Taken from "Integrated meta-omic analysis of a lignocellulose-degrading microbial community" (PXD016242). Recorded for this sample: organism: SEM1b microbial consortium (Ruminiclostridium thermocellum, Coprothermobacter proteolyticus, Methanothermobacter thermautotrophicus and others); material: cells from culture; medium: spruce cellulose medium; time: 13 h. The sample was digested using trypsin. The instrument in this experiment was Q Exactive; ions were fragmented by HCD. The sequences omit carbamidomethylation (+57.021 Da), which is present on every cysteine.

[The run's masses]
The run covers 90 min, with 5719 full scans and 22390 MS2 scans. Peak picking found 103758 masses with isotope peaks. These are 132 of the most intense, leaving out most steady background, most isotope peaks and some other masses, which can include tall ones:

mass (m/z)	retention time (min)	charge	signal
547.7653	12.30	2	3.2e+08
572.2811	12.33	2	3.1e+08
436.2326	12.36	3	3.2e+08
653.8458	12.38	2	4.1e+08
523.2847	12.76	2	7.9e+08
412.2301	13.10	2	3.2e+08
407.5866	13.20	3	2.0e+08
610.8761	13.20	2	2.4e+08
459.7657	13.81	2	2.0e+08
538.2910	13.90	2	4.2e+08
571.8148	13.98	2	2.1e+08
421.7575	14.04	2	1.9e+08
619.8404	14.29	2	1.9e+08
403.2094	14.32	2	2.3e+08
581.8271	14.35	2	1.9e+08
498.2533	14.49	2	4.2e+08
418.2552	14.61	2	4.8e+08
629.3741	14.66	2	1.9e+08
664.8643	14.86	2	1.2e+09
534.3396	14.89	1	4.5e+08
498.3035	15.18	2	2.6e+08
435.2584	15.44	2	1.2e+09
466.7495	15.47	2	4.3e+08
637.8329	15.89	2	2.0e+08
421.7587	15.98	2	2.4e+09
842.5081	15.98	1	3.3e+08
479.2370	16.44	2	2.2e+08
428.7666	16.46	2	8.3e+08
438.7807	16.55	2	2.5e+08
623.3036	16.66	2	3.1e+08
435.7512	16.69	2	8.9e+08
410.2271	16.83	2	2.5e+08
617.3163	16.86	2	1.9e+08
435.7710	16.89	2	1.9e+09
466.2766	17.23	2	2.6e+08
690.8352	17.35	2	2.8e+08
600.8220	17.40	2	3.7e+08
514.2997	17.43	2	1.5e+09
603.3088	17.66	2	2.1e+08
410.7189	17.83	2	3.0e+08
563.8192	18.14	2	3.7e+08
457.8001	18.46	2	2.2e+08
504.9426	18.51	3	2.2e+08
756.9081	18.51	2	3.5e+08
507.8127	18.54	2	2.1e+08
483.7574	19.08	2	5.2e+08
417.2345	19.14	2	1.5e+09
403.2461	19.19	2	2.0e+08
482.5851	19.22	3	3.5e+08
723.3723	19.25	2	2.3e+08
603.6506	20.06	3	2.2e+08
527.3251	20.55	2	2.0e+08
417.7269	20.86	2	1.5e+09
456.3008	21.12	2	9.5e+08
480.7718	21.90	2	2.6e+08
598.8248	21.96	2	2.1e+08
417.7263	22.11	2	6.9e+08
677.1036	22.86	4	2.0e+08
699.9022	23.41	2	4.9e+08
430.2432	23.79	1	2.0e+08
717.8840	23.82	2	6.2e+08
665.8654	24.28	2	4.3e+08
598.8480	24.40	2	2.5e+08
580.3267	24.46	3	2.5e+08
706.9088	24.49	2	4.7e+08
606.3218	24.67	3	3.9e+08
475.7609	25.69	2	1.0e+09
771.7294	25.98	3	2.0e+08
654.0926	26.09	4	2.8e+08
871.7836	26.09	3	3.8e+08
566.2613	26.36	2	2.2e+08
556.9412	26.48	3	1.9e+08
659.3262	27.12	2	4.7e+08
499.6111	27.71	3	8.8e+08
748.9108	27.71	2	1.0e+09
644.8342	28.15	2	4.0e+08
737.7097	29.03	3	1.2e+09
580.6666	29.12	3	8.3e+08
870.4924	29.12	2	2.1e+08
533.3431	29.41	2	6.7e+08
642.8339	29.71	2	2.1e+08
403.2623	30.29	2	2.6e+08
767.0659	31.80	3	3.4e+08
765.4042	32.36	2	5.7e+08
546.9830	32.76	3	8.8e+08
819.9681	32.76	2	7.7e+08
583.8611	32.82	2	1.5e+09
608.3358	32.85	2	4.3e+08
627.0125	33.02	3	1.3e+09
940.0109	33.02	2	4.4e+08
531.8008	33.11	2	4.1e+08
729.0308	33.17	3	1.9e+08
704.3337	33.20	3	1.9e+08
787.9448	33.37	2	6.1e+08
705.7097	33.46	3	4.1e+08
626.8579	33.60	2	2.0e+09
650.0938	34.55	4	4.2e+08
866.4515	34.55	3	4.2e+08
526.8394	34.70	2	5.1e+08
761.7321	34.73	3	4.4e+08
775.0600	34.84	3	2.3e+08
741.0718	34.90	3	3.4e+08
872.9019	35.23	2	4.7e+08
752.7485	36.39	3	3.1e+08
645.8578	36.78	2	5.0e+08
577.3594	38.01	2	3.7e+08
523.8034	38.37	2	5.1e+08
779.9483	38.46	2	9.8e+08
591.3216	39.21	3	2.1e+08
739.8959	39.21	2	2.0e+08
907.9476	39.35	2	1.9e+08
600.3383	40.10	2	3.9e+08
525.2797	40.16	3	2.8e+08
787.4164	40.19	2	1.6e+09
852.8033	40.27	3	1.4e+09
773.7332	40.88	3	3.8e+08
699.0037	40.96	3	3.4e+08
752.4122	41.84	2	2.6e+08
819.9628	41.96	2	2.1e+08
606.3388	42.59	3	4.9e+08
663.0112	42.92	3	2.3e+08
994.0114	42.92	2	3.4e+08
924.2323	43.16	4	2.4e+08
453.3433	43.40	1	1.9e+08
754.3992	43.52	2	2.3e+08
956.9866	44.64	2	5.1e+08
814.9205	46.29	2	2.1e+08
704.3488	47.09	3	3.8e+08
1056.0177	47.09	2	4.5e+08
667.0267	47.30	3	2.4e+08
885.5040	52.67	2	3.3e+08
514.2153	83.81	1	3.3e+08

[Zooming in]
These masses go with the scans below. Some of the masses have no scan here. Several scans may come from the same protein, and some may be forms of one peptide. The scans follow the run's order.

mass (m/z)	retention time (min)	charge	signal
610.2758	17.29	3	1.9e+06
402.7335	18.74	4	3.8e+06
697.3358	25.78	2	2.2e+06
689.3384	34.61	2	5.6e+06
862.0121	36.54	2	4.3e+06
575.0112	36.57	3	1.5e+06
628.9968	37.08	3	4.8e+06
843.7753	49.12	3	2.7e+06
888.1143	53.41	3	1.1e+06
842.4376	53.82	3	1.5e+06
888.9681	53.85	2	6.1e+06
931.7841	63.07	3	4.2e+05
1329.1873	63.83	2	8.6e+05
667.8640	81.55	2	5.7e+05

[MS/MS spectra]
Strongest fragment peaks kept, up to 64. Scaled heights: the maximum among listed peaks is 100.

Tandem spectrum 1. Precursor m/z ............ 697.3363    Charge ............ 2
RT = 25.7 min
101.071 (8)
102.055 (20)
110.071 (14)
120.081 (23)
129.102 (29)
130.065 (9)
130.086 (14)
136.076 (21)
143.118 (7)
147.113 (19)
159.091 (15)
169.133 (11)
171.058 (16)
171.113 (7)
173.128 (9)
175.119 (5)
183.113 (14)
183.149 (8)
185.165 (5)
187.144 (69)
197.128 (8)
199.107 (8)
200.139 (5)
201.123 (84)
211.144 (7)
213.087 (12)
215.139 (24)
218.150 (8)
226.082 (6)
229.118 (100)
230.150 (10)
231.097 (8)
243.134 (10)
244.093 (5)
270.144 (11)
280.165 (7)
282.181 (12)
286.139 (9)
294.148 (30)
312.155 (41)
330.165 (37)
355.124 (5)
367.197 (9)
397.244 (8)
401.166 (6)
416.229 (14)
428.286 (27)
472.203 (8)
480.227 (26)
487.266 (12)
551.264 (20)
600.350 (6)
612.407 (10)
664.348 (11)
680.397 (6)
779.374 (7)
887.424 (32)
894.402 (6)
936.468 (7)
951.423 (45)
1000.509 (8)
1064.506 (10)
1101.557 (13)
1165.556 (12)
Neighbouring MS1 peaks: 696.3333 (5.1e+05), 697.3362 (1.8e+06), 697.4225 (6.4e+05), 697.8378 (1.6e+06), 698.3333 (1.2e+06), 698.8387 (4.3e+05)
Likeliest peptide: VETIGDDIAWM[Oxidation]K (prob. 99%)
Source protein: Phosphoenolpyruvate carboxykinase [GTP] (pckG, L7VR03, Thermoclostridium stercorarium)
Marked peaks: 102.055 = imm. E | 129.102 = y1-H2O | 130.086 = y1-NH3 | 143.118 = int IG-CO | 147.113 = y1 | 159.091 = imm. W | 171.113 = int IG | 187.144 = int TI-CO | 197.128 = int TI-H2O | 201.123 = a2 | 213.087 = int ET-H2O | 215.139 = int TI | 229.118 = b2 | 230.150 = y2-CH4SO | 231.097 = int ET | 286.139 = int IGD | 294.148 = y2 | 312.155 = b3-H2O | 330.165 = b3 | 401.166 = int IGDD | 416.229 = y3-CH4SO | 480.227 = y3 | 487.266 = y4-CH4SO | 551.264 = y4 | 600.350 = y5-CH4SO | 664.348 = y5 | 779.374 = y6 | 887.424 = y8-CH4SO | 894.402 = y7 | 951.423 = y8 | 1000.509 = y9-CH4SO | 1064.506 = y9 | 1101.557 = y10-CH4SO | 1165.556 = y10

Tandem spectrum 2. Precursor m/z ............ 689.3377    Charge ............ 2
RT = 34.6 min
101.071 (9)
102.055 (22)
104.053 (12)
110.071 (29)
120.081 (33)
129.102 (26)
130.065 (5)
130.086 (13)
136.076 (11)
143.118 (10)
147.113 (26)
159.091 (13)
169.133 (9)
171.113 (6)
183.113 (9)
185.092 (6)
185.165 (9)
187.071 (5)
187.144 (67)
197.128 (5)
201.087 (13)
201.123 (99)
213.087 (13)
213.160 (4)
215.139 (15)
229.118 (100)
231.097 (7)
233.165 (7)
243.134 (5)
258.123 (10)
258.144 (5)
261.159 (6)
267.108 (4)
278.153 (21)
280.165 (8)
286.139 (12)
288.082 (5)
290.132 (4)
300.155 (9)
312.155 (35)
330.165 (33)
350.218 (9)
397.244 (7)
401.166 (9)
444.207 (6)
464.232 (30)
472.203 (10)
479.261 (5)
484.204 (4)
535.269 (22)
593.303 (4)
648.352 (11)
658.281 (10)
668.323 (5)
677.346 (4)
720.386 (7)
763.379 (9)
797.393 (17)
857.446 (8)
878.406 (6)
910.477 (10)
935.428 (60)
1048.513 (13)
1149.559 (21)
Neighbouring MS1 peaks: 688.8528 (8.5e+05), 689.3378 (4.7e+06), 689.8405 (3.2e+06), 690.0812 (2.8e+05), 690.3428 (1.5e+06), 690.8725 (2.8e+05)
Compared with scan 1, the neutral mass is about 16.00 Da lighter. Recurring here: scan 1's b2, b3 and y1. Moved by the same mass: scan 1's y2 to 278.153, y3 to 464.232, y4 to 535.269, y5 to 648.352, y6 to 763.379.
Likeliest peptide: VETIGDDIAWMK (prob. 99%)
Source protein: Phosphoenolpyruvate carboxykinase [GTP] (pckG, L7VR03, Thermoclostridium stercorarium)
Marked peaks: 102.055 = imm. E | 104.053 = imm. M | 129.102 = y1-H2O | 130.086 = y1-NH3 | 143.118 = int IG-CO | 147.113 = y1 | 159.091 = imm. W | 171.113 = int IG | 187.144 = int TI-CO | 197.128 = int TI-H2O | 201.123 = a2 | 213.087 = int ET-H2O | 215.139 = int TI | 229.118 = b2 | 231.097 = int ET | 258.123 = int AW | 278.153 = y2 | 286.139 = int IGD | 288.082 = int GDD | 300.155 = int DIA | 312.155 = b3-H2O | 330.165 = b3 | 401.166 = int IGDD | 464.232 = y3 | 535.269 = y4 | 648.352 = y5 | 763.379 = y6 | 878.406 = y7 | 935.428 = y8 | 1048.513 = y9 | 1149.559 = y10

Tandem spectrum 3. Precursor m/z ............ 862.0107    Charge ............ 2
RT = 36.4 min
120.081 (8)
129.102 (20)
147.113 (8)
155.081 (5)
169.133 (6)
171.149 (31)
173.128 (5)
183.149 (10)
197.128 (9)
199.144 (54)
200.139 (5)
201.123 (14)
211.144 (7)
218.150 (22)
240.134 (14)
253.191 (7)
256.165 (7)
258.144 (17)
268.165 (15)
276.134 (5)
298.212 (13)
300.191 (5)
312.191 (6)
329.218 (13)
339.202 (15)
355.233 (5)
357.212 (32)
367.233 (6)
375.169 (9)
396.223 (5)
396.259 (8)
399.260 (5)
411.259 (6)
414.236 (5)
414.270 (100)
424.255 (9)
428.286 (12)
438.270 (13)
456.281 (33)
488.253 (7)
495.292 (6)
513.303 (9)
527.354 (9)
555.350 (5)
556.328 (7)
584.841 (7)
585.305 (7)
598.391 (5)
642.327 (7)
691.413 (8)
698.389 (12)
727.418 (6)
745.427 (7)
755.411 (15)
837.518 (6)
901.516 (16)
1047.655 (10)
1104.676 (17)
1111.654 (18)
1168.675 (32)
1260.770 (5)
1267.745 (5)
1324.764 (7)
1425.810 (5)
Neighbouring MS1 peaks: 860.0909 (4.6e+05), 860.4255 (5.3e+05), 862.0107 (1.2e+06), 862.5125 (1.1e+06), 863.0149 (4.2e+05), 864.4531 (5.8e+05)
Likeliest peptide: VVVTGVGPIGVM[Oxidation]AIPVAK (prob. 99%)
Source protein: L-threonine 3-dehydrogenase (COPRO5265_1187, B5Y9P8, Coprothermobacter proteolyticus)
Marked peaks: 129.102 = y1-H2O | 147.113 = y1 | 155.081 = int GP | 169.133 = int PV-CO | 171.149 = a2 | 183.149 = int PI-CO | 197.128 = int PV | 199.144 = b2 | 200.139 = y2-H2O | 201.123 = y2-NH3 | 211.144 = int PI | 218.150 = y2 | 240.134 = int VTG-H2O | 258.144 = int VTG | 268.165 = int GPI | 298.212 = b3 | 300.191 = y3-NH3 | 357.212 = int VVTG | 367.233 = int VGPI | 375.169 = int GVM[Oxidation]A | 396.259 = y4-H2O | 399.260 = b4 | 414.270 = y4 | 428.286 = a5 | 438.270 = b5-H2O | 456.281 = b5 | 527.354 = y5 | 555.350 = b6 | 556.328 = y11++ | 584.841 = y12++ | 585.305 = int PIGVM[Oxidation]A | 598.391 = y6 | 691.413 = b8-H2O | 745.427 = y7 | 837.518 = y9-CH4SO | 901.516 = y9 | 1047.655 = y11-CH4SO | 1104.676 = y12-CH4SO | 1111.654 = y11 | 1168.675 = y12 | 1260.770 = y14-CH4SO | 1267.745 = y13 | 1324.764 = y14 | 1425.810 = y15

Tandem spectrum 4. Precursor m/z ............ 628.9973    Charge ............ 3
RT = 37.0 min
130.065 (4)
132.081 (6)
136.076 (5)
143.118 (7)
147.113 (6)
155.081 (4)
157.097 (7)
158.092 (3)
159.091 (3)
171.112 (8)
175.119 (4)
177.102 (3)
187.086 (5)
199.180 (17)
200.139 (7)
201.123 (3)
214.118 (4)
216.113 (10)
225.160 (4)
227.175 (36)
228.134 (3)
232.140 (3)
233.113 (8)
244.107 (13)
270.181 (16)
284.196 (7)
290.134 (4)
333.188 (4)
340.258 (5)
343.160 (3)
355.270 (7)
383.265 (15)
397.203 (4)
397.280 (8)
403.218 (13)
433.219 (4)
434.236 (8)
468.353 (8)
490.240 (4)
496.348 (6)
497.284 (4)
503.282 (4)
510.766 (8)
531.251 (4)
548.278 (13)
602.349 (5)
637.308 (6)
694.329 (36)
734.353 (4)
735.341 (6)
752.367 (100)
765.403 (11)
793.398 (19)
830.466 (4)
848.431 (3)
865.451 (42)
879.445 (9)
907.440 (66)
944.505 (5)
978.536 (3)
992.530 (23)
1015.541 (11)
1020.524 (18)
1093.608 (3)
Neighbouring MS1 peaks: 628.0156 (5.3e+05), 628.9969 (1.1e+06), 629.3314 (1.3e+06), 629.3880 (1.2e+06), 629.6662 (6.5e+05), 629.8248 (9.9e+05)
Likeliest peptide: unknown
Some peaks fit a peptide that may have been co-isolated: GWANDIVNELK [z=2] - 147.113 = y1 | 244.107 = b2 | 503.282 = y4 | 602.349 = y5 | 830.466 = y7 | 944.505 = y8 | 1015.541 = y9

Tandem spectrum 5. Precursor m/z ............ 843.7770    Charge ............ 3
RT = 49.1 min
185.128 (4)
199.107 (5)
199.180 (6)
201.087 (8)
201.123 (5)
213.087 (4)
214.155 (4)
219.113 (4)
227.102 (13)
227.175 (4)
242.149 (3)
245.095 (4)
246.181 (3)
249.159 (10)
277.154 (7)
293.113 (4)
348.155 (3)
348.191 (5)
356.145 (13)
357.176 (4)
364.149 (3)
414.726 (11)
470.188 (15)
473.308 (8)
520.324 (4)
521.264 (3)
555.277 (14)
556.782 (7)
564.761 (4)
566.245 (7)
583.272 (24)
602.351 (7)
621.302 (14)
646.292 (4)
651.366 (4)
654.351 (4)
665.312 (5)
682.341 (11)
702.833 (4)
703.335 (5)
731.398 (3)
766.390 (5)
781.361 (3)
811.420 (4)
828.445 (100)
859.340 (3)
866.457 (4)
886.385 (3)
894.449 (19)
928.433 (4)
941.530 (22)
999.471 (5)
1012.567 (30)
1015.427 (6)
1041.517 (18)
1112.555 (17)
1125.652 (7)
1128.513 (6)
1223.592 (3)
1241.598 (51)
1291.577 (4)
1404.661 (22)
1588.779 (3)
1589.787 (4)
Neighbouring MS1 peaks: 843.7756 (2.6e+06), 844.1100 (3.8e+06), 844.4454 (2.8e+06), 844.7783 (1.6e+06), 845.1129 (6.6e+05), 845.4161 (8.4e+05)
Likeliest peptide: IIGVHMDGAFAEYIAIPEENLVK (prob. 99%)
Source protein: L-threonine 3-dehydrogenase (COPRO5265_1187, B5Y9P8, Coprothermobacter proteolyticus)
Marked peaks: 185.128 = int IA | 199.107 = int PE-CO | 199.180 = a2 | 201.087 = int AE | 219.113 = int AF | 227.102 = int PE | 227.175 = b2 | 246.181 = y2 | 249.159 = int YI-CO | 277.154 = int YI | 293.113 = int EY | 348.155 = int FAE | 348.191 = int YIA | 356.145 = int PEE | 357.176 = int ENL | 364.149 = int AEY | 414.726 = y7++ | 470.188 = int PEEN | 473.308 = y4 | 520.324 = b5 | 521.264 = b10++ | 556.782 = b11++ | 583.272 = int PEENL | 602.351 = y5 | 621.302 = b12++ | 651.366 = b6 | 682.341 = int PEENLV | 702.833 = b13++ | 703.335 = b13++ isotope | 731.398 = y6 | 766.390 = b7 | 811.420 = y7-NH3 | 828.445 = y7 | 866.457 = a9 | 894.449 = b9 | 941.530 = y8 | 1012.567 = y9 | 1041.517 = b10 | 1112.555 = b11 | 1125.652 = y10 | 1223.592 = b12-H2O | 1241.598 = b12 | 1404.661 = b13 | 1588.779 = b15 | 1589.787 = b15 isotope

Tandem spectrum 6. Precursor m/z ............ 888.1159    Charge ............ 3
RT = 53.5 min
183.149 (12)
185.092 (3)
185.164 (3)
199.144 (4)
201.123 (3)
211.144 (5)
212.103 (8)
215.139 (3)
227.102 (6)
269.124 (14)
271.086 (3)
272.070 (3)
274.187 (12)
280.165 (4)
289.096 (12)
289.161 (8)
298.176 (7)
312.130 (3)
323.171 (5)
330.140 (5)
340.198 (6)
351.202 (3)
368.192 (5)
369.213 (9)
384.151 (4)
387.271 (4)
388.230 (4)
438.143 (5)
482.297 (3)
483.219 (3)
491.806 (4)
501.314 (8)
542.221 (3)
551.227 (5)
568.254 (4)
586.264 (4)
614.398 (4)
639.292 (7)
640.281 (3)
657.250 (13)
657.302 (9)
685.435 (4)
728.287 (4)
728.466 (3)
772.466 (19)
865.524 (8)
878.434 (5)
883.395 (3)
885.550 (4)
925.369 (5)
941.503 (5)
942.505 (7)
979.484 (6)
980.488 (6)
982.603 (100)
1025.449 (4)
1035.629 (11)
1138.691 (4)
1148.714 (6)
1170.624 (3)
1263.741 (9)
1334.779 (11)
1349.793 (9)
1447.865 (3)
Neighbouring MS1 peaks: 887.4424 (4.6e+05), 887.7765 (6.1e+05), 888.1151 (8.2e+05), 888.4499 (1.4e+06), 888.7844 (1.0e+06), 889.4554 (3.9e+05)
Likeliest peptide: QCPSIAPEWEDPNGVPISAILVGGR (prob. 99%)
Source protein: Phosphoenolpyruvate carboxykinase [GTP] (pckG, L7VR03, Thermoclostridium stercorarium)
Marked peaks: 183.149 = int PI-CO | 185.092 = int PS | 201.123 = int SI | 211.144 = int PI | 212.103 = int PN | 227.102 = int PE | 269.124 = int PNG | 271.086 = b2-H2O | 272.070 = b2-NH3 | 280.165 = int PSI-H2O | 289.096 = b2 | 289.161 = y3 | 298.176 = int PSI | 368.192 = int PNGV | 369.213 = int PSIA | 384.151 = int DPNG | 388.230 = y4 | 482.297 = int PISAI | 491.806 = y10++ | 501.314 = y5 | 542.221 = int PEWE | 568.254 = b5-H2O | 586.264 = b5 | 614.398 = y6 | 639.292 = b6-H2O | 640.281 = b6-NH3 | 657.250 = int PEWED | 657.302 = b6 | 685.435 = y7 | 772.466 = y8 | 883.395 = b8 | 885.550 = y9 | 982.603 = y10 | 1138.691 = y12 | 1349.793 = y14

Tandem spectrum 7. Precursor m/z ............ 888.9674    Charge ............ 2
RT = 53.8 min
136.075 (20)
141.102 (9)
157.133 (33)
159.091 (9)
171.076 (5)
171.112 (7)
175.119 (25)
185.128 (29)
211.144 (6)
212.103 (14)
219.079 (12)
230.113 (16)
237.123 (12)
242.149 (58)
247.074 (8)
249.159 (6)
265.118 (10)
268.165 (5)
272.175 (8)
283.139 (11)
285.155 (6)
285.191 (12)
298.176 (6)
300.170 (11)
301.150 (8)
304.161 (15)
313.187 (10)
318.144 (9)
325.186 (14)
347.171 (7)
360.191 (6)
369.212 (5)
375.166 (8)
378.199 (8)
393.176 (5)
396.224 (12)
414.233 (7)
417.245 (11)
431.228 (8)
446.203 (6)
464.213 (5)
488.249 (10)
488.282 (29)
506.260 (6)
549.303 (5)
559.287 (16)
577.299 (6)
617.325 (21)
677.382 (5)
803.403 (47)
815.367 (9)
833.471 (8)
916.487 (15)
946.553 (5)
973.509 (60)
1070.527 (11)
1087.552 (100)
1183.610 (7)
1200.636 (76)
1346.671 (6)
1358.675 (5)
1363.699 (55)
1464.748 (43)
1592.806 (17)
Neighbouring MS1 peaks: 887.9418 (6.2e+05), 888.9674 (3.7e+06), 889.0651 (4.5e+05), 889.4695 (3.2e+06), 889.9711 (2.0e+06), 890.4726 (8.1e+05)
Likeliest peptide: LWETWDLGVSLVSSGK (prob. 75%); else other (prob. 25%)
Source protein: L-threonine 3-dehydrogenase (COPRO5265_1187, B5Y9P8, Coprothermobacter proteolyticus), if the peptide is right
Marked peaks: 159.091 = imm. W | 272.175 = a2 | 300.170 = b2 | 360.191 = y4-H2O | 378.199 = y4 | 677.382 = y7 | 833.471 = y9 | 946.553 = y10

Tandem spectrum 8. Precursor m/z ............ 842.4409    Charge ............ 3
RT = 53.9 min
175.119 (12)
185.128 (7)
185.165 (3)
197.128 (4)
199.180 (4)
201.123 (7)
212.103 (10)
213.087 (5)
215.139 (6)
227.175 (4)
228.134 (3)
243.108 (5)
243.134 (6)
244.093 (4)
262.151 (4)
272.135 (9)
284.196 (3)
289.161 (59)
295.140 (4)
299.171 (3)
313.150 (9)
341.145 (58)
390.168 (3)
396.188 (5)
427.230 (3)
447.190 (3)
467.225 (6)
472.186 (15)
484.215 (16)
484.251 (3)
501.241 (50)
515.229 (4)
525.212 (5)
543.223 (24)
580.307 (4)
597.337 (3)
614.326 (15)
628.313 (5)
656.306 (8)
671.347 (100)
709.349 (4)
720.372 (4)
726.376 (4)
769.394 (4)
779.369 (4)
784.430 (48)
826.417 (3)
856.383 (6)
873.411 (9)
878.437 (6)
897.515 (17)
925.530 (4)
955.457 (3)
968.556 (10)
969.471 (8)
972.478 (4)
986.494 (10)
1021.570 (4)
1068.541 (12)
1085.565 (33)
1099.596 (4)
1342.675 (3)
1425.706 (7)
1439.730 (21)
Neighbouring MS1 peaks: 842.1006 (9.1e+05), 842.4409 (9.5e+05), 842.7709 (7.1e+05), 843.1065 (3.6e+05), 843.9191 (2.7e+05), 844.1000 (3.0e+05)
Likeliest peptide: ALNQGLEMIIPGGEMAILGLPDNR isolated at M+3 (prob. 99%)
Source protein: L-threonine 3-dehydrogenase (COPRO5265_1187, B5Y9P8, Coprothermobacter proteolyticus)
Marked peaks: 175.119 = y1 | 185.128 = b2 | 199.180 = int II-CO | 212.103 = int PGG | 213.087 = int PD | 215.139 = int LE-CO | 227.175 = int II | 228.134 = int LN | 243.108 = int NQ | 243.134 = int LE | 244.093 = int GGE | 272.135 = y2-NH3 | 284.196 = int ILG | 289.161 = y2 | 299.171 = b3 | 341.145 = int PGGE | 427.230 = b4 | 467.225 = b5-NH3 | 472.186 = int PGGEM | 484.215 = y4-NH3 | 484.251 = b5 | 501.241 = y4 | 543.223 = int PGGEMA | 580.307 = b6-NH3 | 597.337 = b6 | 614.326 = y5 | 671.347 = y6 | 709.349 = b7-NH3 | 720.372 = y14++ | 726.376 = b7 | 784.430 = y7 | 897.515 = y8 | 968.556 = y9 | 1099.596 = y10 | 1342.675 = y13 | 1439.730 = y14

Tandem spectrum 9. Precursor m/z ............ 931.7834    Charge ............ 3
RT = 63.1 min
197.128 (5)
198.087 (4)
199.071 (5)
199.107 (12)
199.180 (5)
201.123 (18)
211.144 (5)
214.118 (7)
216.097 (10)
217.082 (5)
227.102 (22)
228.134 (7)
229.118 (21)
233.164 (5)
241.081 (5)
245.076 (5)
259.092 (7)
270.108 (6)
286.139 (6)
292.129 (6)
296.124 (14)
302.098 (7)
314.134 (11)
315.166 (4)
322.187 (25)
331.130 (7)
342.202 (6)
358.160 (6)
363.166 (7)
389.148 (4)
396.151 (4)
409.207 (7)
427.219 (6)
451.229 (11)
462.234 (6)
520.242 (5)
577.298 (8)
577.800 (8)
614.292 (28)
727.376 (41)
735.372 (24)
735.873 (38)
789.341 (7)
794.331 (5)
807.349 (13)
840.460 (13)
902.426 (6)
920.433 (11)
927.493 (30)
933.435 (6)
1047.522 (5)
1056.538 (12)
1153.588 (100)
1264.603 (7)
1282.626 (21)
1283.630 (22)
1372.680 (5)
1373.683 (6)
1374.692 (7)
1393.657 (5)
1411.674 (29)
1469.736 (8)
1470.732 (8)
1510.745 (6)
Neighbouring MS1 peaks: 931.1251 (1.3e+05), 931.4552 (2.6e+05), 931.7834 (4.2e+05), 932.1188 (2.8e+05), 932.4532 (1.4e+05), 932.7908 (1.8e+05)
Likeliest peptide: LDEGTSGFIFTNVEEPESIIYEFR isolated at M+1 (prob. 98%)
Source protein: GTP-binding protein (HA285_05325, A0A7J4MXE8, Methanothermobacter thermautotrophicus)
Marked peaks: 198.087 = int TN-H2O | 199.071 = int ES-H2O | 199.107 = int EP-CO | 201.123 = a2 | 214.118 = int NV | 216.097 = int TN | 217.082 = int ES | 227.102 = int EP | 229.118 = b2 | 241.081 = int EE-H2O | 245.076 = int DE | 259.092 = int EE | 292.129 = int SGF | 296.124 = int PES-H2O | 302.098 = int DEG | 314.134 = int PES | 315.166 = int TNV | 322.187 = y2 | 358.160 = b3 | 363.166 = int FTN | 427.219 = int PESI | 451.229 = y3 | 462.234 = int FTNV | 577.298 = y9++ | 577.800 = y9++ isotope | 614.292 = y4 | 727.376 = y5 | 789.341 = b8-H2O | 807.349 = b8 | 840.460 = y6 | 902.426 = b9-H2O | 920.433 = b9 | 927.493 = y7 | 1056.538 = y8 | 1153.588 = y9 | 1282.626 = y10 | 1283.630 = y10 isotope | 1393.657 = y11-H2O | 1411.674 = y11 | 1510.745 = y12

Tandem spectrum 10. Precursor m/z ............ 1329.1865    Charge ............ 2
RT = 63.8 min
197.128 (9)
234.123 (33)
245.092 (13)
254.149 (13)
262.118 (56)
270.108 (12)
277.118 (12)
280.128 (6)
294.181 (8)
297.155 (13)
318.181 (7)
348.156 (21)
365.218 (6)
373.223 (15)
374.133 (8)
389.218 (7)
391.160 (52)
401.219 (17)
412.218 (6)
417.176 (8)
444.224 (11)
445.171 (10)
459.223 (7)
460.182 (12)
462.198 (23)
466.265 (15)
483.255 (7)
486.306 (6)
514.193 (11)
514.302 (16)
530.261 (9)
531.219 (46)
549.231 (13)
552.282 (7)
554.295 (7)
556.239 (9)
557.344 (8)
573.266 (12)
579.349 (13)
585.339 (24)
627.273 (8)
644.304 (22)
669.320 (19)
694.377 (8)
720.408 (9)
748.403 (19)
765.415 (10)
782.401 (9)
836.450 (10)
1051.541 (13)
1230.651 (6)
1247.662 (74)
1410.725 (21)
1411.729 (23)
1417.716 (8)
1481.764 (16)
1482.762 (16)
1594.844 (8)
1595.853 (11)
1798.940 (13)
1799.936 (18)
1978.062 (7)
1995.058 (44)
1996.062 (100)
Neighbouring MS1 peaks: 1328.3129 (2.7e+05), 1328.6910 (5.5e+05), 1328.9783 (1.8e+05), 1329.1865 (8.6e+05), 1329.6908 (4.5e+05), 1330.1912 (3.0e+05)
Likeliest peptide: no reliable match

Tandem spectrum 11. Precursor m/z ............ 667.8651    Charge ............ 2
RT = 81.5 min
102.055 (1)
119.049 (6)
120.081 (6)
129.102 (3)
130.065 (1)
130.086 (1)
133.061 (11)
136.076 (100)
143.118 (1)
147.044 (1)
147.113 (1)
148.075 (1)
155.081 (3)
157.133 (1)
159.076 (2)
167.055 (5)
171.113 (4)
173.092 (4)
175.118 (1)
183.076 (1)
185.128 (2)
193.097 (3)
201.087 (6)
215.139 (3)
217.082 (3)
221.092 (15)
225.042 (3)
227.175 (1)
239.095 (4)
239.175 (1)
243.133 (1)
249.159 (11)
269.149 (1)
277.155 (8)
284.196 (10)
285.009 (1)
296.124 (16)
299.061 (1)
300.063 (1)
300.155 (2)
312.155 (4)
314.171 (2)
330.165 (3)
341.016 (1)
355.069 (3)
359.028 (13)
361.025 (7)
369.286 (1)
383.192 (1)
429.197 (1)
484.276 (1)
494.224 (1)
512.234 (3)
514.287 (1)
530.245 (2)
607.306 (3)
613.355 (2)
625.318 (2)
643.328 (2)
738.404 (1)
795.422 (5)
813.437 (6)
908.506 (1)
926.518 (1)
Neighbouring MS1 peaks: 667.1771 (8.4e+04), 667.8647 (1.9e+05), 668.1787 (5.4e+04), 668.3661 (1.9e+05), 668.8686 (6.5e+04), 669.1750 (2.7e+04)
Likeliest peptide: EALDTLLGLLYGG (prob. 99%)
Source protein: GTP-binding protein (HA285_05325, A0A7J4MXE8, Methanothermobacter thermautotrophicus)
Marked peaks: 102.055 = a1 | 133.061 = y2 | 136.076 = imm. Y | 143.118 = int LG-CO | 157.133 = int AL-CO | 171.113 = int LG | 173.092 = a2 | 183.076 = b2-H2O | 185.128 = int AL | 193.097 = int YG-CO | 201.087 = b2 | 215.139 = int TL | 217.082 = int DT | 221.092 = int YG | 227.175 = int LL | 249.159 = int LY-CO | 277.155 = int LY | 284.196 = int LLG | 296.124 = y3 | 300.155 = int ALD | 312.155 = int LDT-H2O | 314.171 = b3 | 330.165 = int LDT | 429.197 = b4 | 512.234 = b5-H2O | 530.245 = b5 | 625.318 = b6-H2O | 643.328 = b6 | 738.404 = b7-H2O | 795.422 = b8-H2O | 813.437 = b8 | 908.506 = b9-H2O | 926.518 = b9

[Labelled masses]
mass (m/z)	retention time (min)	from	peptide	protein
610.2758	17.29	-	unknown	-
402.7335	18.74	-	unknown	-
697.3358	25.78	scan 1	VETIGDDIAWM[Oxidation]K	pckG
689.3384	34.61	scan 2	VETIGDDIAWMK	pckG
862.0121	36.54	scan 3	VVVTGVGPIGVM[Oxidation]AIPVAK	L-threonine 3-dehydrogenase (B5Y9P8)
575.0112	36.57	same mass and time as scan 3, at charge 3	VVVTGVGPIGVM[Oxidation]AIPVAK	L-threonine 3-dehydrogenase (B5Y9P8)
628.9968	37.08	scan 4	unknown	-
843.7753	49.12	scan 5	IIGVHMDGAFAEYIAIPEENLVK	L-threonine 3-dehydrogenase (B5Y9P8)
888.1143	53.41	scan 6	QCPSIAPEWEDPNGVPISAILVGGR	pckG
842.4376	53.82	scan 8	ALNQGLEMIIPGGEMAILGLPDNR isolated at M+3	L-threonine 3-dehydrogenase (B5Y9P8)
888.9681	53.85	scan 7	LWETWDLGVSLVSSGK (uncertain)	L-threonine 3-dehydrogenase (B5Y9P8), if the peptide is right
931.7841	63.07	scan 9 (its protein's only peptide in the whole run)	LDEGTSGFIFTNVEEPESIIYEFR isolated at M+1	GTP-binding protein (A0A7J4MXE8) (rests on one peptide)
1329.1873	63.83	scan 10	unknown	-
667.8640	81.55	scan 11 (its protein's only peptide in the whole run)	EALDTLLGLLYGG	GTP-binding protein (A0A7J4MXE8) (rests on one peptide)

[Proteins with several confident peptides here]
- Scans 1, 2 and 6: 2 peptides of Phosphoenolpyruvate carboxykinase [GTP] (pckG, L7VR03, Thermoclostridium stercorarium). These scans cover residues 285-296 and 390-414 of its 603 residues.
- Scans 3, 5 and 8: 3 peptides of L-threonine 3-dehydrogenase (COPRO5265_1187, B5Y9P8, Coprothermobacter proteolyticus). These scans cover residues 112-134, 167-184 and 242-265 of its 341 residues. Scan 7 may belong here too.
- Scans 9 and 11: 2 peptides of GTP-binding protein (HA285_05325, A0A7J4MXE8, Methanothermobacter thermautotrophicus). These scans cover residues 45-68 and 379-391 of its 391 residues.